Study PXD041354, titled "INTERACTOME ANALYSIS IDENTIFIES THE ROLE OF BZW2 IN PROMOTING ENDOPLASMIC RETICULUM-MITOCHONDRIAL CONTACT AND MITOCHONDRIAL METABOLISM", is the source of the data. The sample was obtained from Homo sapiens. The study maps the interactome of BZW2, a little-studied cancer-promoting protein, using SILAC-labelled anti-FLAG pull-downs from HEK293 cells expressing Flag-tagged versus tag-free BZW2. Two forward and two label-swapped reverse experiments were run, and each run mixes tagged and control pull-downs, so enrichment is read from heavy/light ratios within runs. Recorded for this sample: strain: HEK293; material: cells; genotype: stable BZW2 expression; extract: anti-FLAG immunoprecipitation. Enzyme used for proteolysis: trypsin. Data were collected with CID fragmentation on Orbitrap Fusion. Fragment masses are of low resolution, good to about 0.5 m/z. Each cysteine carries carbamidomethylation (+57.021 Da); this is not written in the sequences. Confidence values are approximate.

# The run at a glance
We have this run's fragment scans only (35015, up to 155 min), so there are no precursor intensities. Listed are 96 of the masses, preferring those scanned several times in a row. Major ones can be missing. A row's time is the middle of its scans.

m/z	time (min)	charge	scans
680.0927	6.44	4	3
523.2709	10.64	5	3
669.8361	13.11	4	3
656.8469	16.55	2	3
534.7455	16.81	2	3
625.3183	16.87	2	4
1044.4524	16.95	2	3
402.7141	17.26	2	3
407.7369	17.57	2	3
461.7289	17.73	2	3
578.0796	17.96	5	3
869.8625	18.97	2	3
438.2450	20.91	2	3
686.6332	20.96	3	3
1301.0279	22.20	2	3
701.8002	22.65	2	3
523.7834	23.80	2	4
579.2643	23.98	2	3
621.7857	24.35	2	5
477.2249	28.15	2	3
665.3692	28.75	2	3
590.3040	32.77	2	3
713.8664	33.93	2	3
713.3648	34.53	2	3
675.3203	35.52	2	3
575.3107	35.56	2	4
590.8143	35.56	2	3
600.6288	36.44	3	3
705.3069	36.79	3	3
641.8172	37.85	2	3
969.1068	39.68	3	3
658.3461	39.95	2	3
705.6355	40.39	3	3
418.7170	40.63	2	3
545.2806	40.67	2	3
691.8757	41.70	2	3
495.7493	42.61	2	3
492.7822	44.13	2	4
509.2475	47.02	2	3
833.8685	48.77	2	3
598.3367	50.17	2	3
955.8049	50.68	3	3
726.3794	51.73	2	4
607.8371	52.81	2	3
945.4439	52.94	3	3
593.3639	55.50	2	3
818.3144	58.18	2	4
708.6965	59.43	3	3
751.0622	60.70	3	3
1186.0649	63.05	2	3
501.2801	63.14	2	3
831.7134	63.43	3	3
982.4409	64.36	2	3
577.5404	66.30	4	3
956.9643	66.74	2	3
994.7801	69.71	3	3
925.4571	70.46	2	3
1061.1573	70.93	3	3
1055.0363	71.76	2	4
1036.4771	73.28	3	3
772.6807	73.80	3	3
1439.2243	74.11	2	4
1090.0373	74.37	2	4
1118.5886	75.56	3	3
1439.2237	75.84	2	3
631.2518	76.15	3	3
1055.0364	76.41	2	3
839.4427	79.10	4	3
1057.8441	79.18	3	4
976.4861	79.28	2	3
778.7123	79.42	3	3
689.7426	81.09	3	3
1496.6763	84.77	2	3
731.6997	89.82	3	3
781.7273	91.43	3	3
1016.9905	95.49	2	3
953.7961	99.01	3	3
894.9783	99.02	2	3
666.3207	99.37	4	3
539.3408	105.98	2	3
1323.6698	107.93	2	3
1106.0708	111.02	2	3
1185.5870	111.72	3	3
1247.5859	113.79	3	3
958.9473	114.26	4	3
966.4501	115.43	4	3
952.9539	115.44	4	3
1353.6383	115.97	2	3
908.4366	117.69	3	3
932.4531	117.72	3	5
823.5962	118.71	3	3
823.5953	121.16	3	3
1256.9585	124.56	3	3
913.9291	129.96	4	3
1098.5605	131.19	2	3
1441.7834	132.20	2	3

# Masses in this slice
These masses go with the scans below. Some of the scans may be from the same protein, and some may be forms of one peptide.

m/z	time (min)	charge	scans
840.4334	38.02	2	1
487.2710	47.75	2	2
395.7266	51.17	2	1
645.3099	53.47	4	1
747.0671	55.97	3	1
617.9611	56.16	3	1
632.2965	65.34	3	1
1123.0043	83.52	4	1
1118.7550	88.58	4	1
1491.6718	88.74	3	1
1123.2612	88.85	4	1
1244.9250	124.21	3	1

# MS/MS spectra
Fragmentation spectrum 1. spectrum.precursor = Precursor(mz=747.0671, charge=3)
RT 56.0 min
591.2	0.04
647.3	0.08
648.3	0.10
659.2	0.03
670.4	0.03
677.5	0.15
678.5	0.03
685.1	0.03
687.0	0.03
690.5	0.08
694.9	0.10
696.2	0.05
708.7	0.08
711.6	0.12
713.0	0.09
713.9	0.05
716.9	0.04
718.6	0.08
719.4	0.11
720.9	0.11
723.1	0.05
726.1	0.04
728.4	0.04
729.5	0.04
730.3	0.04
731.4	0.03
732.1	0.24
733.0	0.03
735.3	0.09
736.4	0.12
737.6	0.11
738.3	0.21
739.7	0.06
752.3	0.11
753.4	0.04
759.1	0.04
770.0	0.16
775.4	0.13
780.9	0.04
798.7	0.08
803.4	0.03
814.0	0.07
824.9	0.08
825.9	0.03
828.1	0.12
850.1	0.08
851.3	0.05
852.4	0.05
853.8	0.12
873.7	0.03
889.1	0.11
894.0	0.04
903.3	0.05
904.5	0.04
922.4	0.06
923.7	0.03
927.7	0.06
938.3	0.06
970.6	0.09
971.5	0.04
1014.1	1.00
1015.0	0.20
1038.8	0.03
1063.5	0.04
Plausible peptides: {"IVSYQVIGEDNVAVPSHLYK[Label:13C(6)15N(2)]": "99%"}
What each peak is: 752.3 = y6, 824.9 = y15^2, 889.1 = y16^2 +Q, 970.6 = y17^2 +Y, 1014.1 = y18^2 +S, 591.2 = b5, 803.4 = b7 +VI, 694.9 = b13^2, 775.4 = y14^2 or a7, 753.4 = y6+i

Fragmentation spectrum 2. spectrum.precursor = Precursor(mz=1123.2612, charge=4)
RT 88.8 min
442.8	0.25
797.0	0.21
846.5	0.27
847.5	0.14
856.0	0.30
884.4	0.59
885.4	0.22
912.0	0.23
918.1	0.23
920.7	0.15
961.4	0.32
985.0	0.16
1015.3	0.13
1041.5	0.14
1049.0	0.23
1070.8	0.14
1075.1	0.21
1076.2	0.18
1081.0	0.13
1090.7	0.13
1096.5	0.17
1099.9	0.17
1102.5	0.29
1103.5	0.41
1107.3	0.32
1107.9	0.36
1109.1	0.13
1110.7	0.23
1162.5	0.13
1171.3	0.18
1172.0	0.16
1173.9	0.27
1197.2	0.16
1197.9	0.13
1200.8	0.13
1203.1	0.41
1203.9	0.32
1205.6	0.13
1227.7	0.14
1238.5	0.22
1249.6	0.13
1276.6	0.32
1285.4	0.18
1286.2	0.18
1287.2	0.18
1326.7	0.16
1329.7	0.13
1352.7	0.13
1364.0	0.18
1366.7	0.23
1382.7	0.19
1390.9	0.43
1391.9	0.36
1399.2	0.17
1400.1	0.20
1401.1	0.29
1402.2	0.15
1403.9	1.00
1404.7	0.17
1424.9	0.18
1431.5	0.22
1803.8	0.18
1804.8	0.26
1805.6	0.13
Plausible peptides: {"FAESTEISELSHNFVMVNLEDEEEPK[Label:13C(6)15N(2)]DEDFSPDGGYIPR[Label:13C(6)15N(4)]": "90%"}
What each peak is: 884.4 = y8, 442.8 = y8^2, 856.0 = y15^2, 920.7 = y16^2 +E, 985.0 = y17^2 +E, 1171.3 = y20^2 +EDE, 1285.4 = y22^2 +NL, 1400.1 = y24^2 +MV, 1238.5 = y32^3, 1352.7 = y35^3 +TEI, 1424.9 = y37^3 +ES, 797.0 = b14^2, 846.5 = b15^2 +V, 912.0 = b16^2 +M, 961.4 = b17^2 +V, 1075.1 = b19^2 +NL, 1197.2 = b21^2 +ED, 1390.9 = b24^2 +EEE, 1173.9 = b30^3, 1803.8 = b31^2 +S, 1203.1 = b31^3, 1403.9 = b37^3, 1162.5 = y20-H2O^2, 1107.3 = y19^2 or b10, 885.4 = y8+i

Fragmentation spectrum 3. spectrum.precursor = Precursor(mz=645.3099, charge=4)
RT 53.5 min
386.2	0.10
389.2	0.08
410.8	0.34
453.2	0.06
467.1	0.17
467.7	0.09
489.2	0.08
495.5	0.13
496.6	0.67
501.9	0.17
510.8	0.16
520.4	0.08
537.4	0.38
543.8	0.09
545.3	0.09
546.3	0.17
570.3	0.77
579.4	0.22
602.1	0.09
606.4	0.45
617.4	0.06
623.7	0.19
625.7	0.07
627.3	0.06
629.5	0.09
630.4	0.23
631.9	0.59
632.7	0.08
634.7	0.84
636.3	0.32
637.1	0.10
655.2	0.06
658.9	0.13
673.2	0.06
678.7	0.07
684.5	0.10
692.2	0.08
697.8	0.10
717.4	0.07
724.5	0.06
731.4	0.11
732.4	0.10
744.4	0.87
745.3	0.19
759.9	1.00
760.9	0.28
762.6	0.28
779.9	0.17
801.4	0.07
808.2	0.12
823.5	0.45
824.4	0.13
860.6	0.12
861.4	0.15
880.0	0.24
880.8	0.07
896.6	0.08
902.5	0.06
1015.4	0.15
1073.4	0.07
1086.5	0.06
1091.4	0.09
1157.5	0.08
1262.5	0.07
Plausible peptides: {"[Carbamyl]-LHNFHQLSAPQPCFTFSHPNR": "45%"}
What each peak is: 386.2 = y3 +PNR, 1262.5 = y10, 631.9 = y10^2, 744.4 = y12^2 +PQ, 496.6 = y12^3, 779.9 = y13^2 +A, 520.4 = y13^3, 823.5 = y14^2 +S, 880.0 = y15^2 +L, 724.5 = y18^3 +FHQ, 762.6 = y19^3 +N, 808.2 = y20^3 +H, 692.2 = b5, 410.8 = b6^2 +Q, 510.8 = b8^2 +LS, 1091.4 = b9 +A, 546.3 = b9^2, 658.9 = b11^2 +PQ, 861.4 = b14^2 +PCF, 1073.4 = b9-H2O, 902.5 = b15-H2O^2

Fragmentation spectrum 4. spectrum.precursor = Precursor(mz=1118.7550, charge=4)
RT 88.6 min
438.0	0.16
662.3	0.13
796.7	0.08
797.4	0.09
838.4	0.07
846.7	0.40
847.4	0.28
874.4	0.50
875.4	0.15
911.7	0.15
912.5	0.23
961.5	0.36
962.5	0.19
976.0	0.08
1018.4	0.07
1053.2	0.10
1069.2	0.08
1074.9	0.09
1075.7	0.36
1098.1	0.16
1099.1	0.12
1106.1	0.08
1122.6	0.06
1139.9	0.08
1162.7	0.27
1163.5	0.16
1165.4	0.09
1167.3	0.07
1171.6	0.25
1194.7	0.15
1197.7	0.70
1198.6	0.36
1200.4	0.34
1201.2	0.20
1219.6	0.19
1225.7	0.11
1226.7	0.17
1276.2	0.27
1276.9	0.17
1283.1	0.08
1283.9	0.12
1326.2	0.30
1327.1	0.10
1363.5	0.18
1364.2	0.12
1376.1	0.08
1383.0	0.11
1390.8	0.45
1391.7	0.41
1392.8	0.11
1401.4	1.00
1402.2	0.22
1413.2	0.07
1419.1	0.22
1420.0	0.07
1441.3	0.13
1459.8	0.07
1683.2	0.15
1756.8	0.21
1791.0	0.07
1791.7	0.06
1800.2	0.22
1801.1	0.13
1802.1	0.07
Compared with scan 2, the neutral mass is about 18.02 Da lighter. Shared peaks include that scan's b15^2, b19^2 and b24^2. Shifted by that mass, divided by the ion's charge: that scan's y16^2 to 911.7, y17^2 to 976.0, y20^2 to 1162.7, y22^2 to 1276.2.
Plausible peptides: {"FAESTEISELSHNFVMVNLEDEEEPKDEDFSPDGGYIPR": "99%"}
What each peak is: 662.3 = y6, 874.4 = y8 +PD, 438.0 = y8^2, 961.5 = y9 +S, 911.7 = y16^2, 976.0 = y17^2 +E, 1098.1 = y19^2 +DE, 1162.7 = y20^2 +E, 1276.2 = y22^2 +NL, 846.7 = b15^2, 1018.4 = b18^2 +MVN, 1074.9 = b19^2 +L, 1139.9 = b20^2 +E, 1390.8 = b24^2, 1800.2 = b31^2, 1200.4 = b31^3, 1363.5 = b36^3, 1401.4 = b37^3 +I, 1791.0 = b31-H2O^2, 1683.2 = y29^2 or b29^2, 875.4 = y8+i, 962.5 = y9+i

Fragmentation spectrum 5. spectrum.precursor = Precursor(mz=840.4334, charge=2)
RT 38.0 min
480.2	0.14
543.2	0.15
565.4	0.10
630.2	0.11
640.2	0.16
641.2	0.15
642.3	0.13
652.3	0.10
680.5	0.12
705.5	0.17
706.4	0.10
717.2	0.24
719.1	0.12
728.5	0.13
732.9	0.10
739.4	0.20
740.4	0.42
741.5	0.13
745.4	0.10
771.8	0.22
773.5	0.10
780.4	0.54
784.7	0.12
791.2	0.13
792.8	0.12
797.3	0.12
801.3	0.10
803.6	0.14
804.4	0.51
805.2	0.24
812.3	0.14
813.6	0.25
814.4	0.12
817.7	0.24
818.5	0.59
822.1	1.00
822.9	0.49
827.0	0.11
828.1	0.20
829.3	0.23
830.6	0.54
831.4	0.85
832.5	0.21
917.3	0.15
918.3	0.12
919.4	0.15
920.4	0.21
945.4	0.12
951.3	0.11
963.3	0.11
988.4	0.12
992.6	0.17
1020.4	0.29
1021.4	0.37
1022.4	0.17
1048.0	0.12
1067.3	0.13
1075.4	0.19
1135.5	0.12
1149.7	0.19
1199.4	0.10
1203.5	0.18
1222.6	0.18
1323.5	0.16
Plausible peptides: {"TVYLQSALSSSTSAEK[Label:13C(6)15N(2)]": "99%"}
What each peak is: 543.2 = y5, 630.2 = y6 +S, 717.2 = y7 +S, 804.4 = y8 +S, 917.3 = y9 +L, 988.4 = y10 +A, 1075.4 = y11 +S, 1203.5 = y12 +Q, 740.4 = y14^2 +YL, 963.3 = b9, 745.4 = b7-H2O, 945.4 = b9-H2O, 831.4 = prec-H2O^2, 805.2 = y8+i

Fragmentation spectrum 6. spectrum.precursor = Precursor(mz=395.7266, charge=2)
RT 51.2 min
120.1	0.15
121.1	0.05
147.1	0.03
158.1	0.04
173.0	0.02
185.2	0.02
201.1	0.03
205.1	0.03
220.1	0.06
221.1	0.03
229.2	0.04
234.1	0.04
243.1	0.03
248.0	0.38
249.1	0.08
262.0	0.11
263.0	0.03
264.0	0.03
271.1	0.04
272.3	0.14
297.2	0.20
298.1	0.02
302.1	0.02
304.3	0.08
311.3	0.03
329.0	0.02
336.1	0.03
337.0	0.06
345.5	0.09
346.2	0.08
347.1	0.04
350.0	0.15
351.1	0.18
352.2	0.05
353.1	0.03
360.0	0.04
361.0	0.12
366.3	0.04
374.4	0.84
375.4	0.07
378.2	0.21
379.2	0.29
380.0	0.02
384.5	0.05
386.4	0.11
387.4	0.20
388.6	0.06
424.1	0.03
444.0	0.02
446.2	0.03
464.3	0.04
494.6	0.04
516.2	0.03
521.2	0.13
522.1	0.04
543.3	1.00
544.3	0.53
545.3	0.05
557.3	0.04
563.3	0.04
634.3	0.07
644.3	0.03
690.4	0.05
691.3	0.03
Plausible peptides: {"[Carbamyl]-GFPVLSK": "85%"}
What each peak is: 147.1 = y1 +K, 234.1 = y2 +S, 543.3 = y5 +PVL, 272.3 = y5^2, 690.4 = y6 +F, 248.0 = b2 +[Carbamyl]-GF, 557.3 = b5 +PVL, 644.3 = b6 +S, 220.1 = a2, 120.1 = imm(F)

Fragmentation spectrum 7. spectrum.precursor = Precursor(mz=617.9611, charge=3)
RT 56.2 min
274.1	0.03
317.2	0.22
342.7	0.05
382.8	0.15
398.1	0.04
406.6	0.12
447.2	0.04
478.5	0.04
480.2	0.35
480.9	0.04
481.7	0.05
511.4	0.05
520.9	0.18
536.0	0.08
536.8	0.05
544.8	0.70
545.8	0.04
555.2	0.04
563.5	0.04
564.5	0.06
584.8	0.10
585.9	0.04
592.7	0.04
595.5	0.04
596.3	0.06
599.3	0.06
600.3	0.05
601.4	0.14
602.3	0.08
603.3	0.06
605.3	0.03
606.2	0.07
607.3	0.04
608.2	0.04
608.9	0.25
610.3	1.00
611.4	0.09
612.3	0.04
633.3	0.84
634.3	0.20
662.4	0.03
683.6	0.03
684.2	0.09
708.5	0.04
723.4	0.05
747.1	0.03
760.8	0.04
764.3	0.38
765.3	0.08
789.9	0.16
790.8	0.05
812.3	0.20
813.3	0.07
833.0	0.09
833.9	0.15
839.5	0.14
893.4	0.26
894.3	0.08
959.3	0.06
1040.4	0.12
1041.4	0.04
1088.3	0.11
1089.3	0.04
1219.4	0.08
Plausible peptides: {"DRDPEAQFEMPYVVR": "99%"}
What each peak is: 274.1 = y2 +VR, 633.3 = y5 +PYV, 317.2 = y5^2, 764.3 = y6 +M, 382.8 = y6^2, 893.4 = y7 +E, 447.2 = y7^2, 1040.4 = y8 +F, 520.9 = y8^2, 584.8 = y9^2 +Q, 684.2 = b6, 342.7 = b6^2, 812.3 = b7 +Q, 406.6 = b7^2, 959.3 = b8 +F, 480.2 = b8^2, 1088.3 = b9 +E, 544.8 = b9^2, 1219.4 = b10 +M, 610.3 = b10^2, 789.9 = b13^2 +PYV, 839.5 = b14^2 +V, 601.4 = b10-H2O^2, 634.3 = y5+i, 765.3 = y6+i, 813.3 = b7+i, 894.3 = y7+i, 1041.4 = y8+i, 1089.3 = b9+i

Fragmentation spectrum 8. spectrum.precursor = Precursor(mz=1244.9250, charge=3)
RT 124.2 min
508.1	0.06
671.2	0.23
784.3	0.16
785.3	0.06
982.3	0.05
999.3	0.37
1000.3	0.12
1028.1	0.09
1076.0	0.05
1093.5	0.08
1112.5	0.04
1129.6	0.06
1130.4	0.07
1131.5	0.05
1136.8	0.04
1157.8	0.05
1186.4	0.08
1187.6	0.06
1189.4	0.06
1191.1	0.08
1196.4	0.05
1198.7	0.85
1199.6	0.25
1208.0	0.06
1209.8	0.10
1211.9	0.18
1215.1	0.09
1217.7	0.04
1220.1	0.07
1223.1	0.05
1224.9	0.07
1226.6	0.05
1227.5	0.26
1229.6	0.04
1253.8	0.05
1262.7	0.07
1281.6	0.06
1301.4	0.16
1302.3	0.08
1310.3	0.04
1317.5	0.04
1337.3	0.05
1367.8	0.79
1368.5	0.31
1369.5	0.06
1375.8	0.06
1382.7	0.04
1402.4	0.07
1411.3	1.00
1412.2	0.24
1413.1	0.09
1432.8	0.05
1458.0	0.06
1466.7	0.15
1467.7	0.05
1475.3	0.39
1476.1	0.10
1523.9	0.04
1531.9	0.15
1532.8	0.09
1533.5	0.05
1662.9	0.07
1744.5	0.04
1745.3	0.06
Plausible peptides: {"[Carbamyl]-GYEDYLQSPLQPLMDNLESQTYEVFEKDPIK": "40%"}
What each peak is: 1028.1 = y17^2, 1093.5 = y18^2 +M, 1198.7 = y20^2 +PL, 1262.7 = y21^2 +Q, 1367.8 = y23^2 +PL, 1411.3 = y24^2 +S, 1475.3 = y25^2 +Q, 1531.9 = y26^2 +L, 1211.9 = y30^3, 508.1 = b4, 671.2 = b5 +Y, 784.3 = b6 +L, 999.3 = b8 +QS, 982.3 = b8-NH3, 785.3 = b6+i, 1000.3 = b8+i

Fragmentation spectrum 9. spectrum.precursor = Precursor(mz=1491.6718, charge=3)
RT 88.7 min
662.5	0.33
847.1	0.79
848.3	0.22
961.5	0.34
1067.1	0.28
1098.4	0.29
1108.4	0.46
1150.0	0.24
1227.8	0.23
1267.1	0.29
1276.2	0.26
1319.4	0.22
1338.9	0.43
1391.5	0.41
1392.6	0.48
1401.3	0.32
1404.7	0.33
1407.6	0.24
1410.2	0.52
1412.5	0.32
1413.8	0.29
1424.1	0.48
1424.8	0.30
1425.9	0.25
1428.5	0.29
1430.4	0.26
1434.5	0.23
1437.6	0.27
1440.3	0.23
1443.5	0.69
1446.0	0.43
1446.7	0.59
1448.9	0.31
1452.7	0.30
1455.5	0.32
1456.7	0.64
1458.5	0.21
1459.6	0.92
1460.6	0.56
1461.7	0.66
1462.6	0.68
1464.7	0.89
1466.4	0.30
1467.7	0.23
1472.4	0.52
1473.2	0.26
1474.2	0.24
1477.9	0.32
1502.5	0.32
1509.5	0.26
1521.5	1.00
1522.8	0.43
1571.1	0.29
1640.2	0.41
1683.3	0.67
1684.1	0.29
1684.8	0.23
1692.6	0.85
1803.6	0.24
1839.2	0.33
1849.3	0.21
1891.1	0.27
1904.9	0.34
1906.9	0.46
Plausible peptides: {"FAESTEISELSHNFVMVNLEDEEEPKDEDFSPDGGYIPR picked at isotope +1": "40%", "FAESTEISELSHN[Deamidated]FVMVNLEDEEEPKDEDFSPDGGYIPR": "30%", "FAESTEISELSHNFVMVN[Deamidated]LEDEEEPKDEDFSPDGGYIPR": "10%"}
What each peak is, assuming the first: 662.5 = y6, 961.5 = y9 +SPD, 1108.4 = y10 +F, 1692.6 = y15, 1098.4 = y19^2, 1276.2 = y22^2 +NLE, 1391.5 = y24^2 +MV, 1571.1 = y27^2 +NFV, 1640.2 = y28^2 +H, 1267.1 = y22-H2O^2, 1428.5 = b13-NH3, 1430.4 = b25-H2O^2

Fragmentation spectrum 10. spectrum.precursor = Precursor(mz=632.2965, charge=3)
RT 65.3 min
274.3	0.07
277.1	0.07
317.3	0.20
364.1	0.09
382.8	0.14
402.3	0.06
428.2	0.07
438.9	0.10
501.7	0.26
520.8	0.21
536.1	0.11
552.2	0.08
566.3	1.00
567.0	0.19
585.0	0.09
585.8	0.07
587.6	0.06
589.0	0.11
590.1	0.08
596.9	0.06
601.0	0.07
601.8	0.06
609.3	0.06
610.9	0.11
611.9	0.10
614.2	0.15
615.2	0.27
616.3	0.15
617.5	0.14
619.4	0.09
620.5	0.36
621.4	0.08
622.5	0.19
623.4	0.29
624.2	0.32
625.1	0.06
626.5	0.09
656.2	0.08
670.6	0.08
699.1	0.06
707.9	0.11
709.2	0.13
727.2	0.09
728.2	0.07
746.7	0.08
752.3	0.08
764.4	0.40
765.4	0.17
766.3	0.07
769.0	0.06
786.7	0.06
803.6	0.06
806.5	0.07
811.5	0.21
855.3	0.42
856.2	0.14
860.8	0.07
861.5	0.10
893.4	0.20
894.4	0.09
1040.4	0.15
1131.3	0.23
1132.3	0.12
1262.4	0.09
Compared with scan 7, the neutral mass is about 43.01 Da heavier. Recurring here: scan 7's y5^2, y6, y6^2, y7, y8, y8^2 and y9^2. Shifted by that mass, divided by the ion's charge: that scan's b6 to 727.2, b6^2 to 364.1, b7 to 855.3, b7^2 to 428.2, b8^2 to 501.7.
Plausible peptides: {"[Carbamyl]-DRDPEAQFEMPYVVR": "60%"}
What each peak is: 536.1 = y4, 317.3 = y5^2 +P, 764.4 = y6 +M, 382.8 = y6^2, 893.4 = y7 +E, 1040.4 = y8 +F, 520.8 = y8^2, 585.0 = y9^2 +Q, 620.5 = y10^2 +A, 656.2 = b5, 727.2 = b6 +A, 364.1 = b6^2, 855.3 = b7 +Q, 428.2 = b7^2, 501.7 = b8^2 +F, 1131.3 = b9 +E, 566.3 = b9^2, 1262.4 = b10 +M, 811.5 = b13^2 +PYV, 860.8 = b14^2 +V, 615.2 = y5-H2O, 709.2 = b6-H2O, 626.5 = prec-H2O^3, 765.4 = y6+i, 856.2 = b7+i, 894.4 = y7+i, 1132.3 = b9+i

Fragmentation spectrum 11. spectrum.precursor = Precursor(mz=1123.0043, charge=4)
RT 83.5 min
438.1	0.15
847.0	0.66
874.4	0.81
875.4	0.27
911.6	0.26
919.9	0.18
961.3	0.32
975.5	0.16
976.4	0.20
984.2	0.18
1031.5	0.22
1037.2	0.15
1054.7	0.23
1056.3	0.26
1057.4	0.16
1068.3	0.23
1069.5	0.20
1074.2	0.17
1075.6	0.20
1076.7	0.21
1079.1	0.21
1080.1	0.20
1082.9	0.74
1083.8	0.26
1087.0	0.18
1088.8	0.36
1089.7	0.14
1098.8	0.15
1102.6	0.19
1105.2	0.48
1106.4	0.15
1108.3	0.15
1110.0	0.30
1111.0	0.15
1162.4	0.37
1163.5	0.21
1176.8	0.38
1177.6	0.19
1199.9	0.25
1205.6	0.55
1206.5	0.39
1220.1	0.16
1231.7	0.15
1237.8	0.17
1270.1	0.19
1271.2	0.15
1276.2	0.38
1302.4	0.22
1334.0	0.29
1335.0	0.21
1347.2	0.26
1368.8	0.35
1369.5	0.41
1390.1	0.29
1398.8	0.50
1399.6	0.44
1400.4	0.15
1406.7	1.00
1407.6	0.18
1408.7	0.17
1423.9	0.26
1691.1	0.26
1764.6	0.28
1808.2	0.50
Plausible peptides: {"FAESTEISELSHNFVM[Oxidation]VNLEDEEEPKDEDFSPDGGYIPR picked at isotope +1": "40%", "FAESTEISELSHNFVM[Oxidation]VN[Deamidated]LEDEEEPKDEDFSPDGGYIPR": "30%", "FAESTEISELSHN[Deamidated]FVM[Oxidation]VNLEDEEEPKDEDFSPDGGYIPR": "10%"}
What each peak is, assuming the first: 874.4 = y8, 961.3 = y9 +S, 1108.3 = y10 +F, 911.6 = y16^2, 1162.4 = y20^2, 1276.2 = y22^2 +NL, 1098.8 = y28^3, 919.9 = b16^2, 1082.9 = b19^2 +VNL, 1334.0 = b23^2, 1398.8 = b24^2 +E, 1764.6 = b30^2, 1176.8 = b30^3, 1808.2 = b31^2 +S, 1368.8 = b36^3, 1406.7 = b37^3 +I, 1074.2 = b19-H2O^2, 976.4 = b9-H2O or y17^2, 1691.1 = y29^2 or b29^2, 875.4 = y8+i

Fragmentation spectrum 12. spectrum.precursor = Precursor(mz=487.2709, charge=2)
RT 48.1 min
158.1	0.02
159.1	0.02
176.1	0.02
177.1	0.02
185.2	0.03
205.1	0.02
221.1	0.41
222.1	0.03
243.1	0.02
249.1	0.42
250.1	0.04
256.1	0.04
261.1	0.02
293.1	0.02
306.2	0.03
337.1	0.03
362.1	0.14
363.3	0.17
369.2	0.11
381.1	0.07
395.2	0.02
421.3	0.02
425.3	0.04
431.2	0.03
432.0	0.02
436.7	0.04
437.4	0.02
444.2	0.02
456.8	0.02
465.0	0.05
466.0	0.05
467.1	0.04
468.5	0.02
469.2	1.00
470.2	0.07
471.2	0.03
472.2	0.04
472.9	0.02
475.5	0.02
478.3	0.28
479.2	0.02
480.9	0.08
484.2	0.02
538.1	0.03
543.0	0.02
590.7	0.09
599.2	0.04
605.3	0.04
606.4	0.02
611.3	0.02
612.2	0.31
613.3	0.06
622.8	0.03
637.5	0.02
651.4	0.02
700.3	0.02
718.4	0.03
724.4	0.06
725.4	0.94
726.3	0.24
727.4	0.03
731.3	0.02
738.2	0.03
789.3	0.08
Plausible peptides: {"TFLQDLAR[Label:13C(6)15N(4)]": "99%"}
What each peak is: 185.2 = y1 +R[Label:13C(6)15N(4)], 256.1 = y2 +A, 369.2 = y3 +L, 484.2 = y4 +D, 612.2 = y5 +Q, 725.4 = y6 +L, 363.3 = y6^2, 436.7 = y7^2 +F, 249.1 = b2 +TF, 362.1 = b3 +L, 605.3 = b5 +QD, 718.4 = b6 +L, 789.3 = b7 +A, 472.2 = b4-H2O, 700.3 = b6-H2O, 221.1 = a2, 478.3 = prec-H2O^2, 606.4 = b5+i, 613.3 = y5+i, 726.3 = y6+i

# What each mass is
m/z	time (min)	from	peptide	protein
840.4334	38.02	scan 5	TVYLQSALSSSTSAEK[Label:13C(6)15N(2)]	EI24
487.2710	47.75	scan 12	TFLQDLAR[Label:13C(6)15N(4)]	EI24
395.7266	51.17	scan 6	[Carbamyl]-GFPVLSK	PRMT5
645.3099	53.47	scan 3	[Carbamyl]-LHNFHQLSAPQPCFTFSHPNR (only a guess)	PRMT5, if the peptide is right
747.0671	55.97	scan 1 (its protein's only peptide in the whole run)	IVSYQVIGEDNVAVPSHLYK[Label:13C(6)15N(2)]	EXOG (rests on one peptide)
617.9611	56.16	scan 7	DRDPEAQFEMPYVVR	PRMT5
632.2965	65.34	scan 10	[Carbamyl]-DRDPEAQFEMPYVVR (uncertain)	PRMT5, if the peptide is right
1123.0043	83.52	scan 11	FAESTEISELSHNFVM[Oxidation]VNLEDEEEPKDEDFSPDGGYIPR picked at isotope +1 (only a guess)	TXNDC12, if the peptide is right
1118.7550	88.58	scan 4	FAESTEISELSHNFVMVNLEDEEEPKDEDFSPDGGYIPR	TXNDC12
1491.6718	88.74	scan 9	FAESTEISELSHNFVMVNLEDEEEPKDEDFSPDGGYIPR picked at isotope +1 (only a guess)	TXNDC12, if the peptide is right
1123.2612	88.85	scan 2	FAESTEISELSHNFVMVNLEDEEEPK[Label:13C(6)15N(2)]DEDFSPDGGYIPR[Label:13C(6)15N(4)]	TXNDC12
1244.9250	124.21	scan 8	[Carbamyl]-GYEDYLQSPLQPLMDNLESQTYEVFEKDPIK (only a guess)	PRMT5, if the peptide is right

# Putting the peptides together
- Scans 5 and 12: 2 peptides of Etoposide-induced protein 2.4 homolog (EI24, O14681). These scans cover residues 7-14 and 308-323 of its 340 residues.
- Scans 6 and 7: 2 peptides of Protein arginine N-methyltransferase 5 (PRMT5, O14744). These scans cover residues 242-248 and 491-505 of its 637 residues. Scans 3, 8 and 10 may belong here too.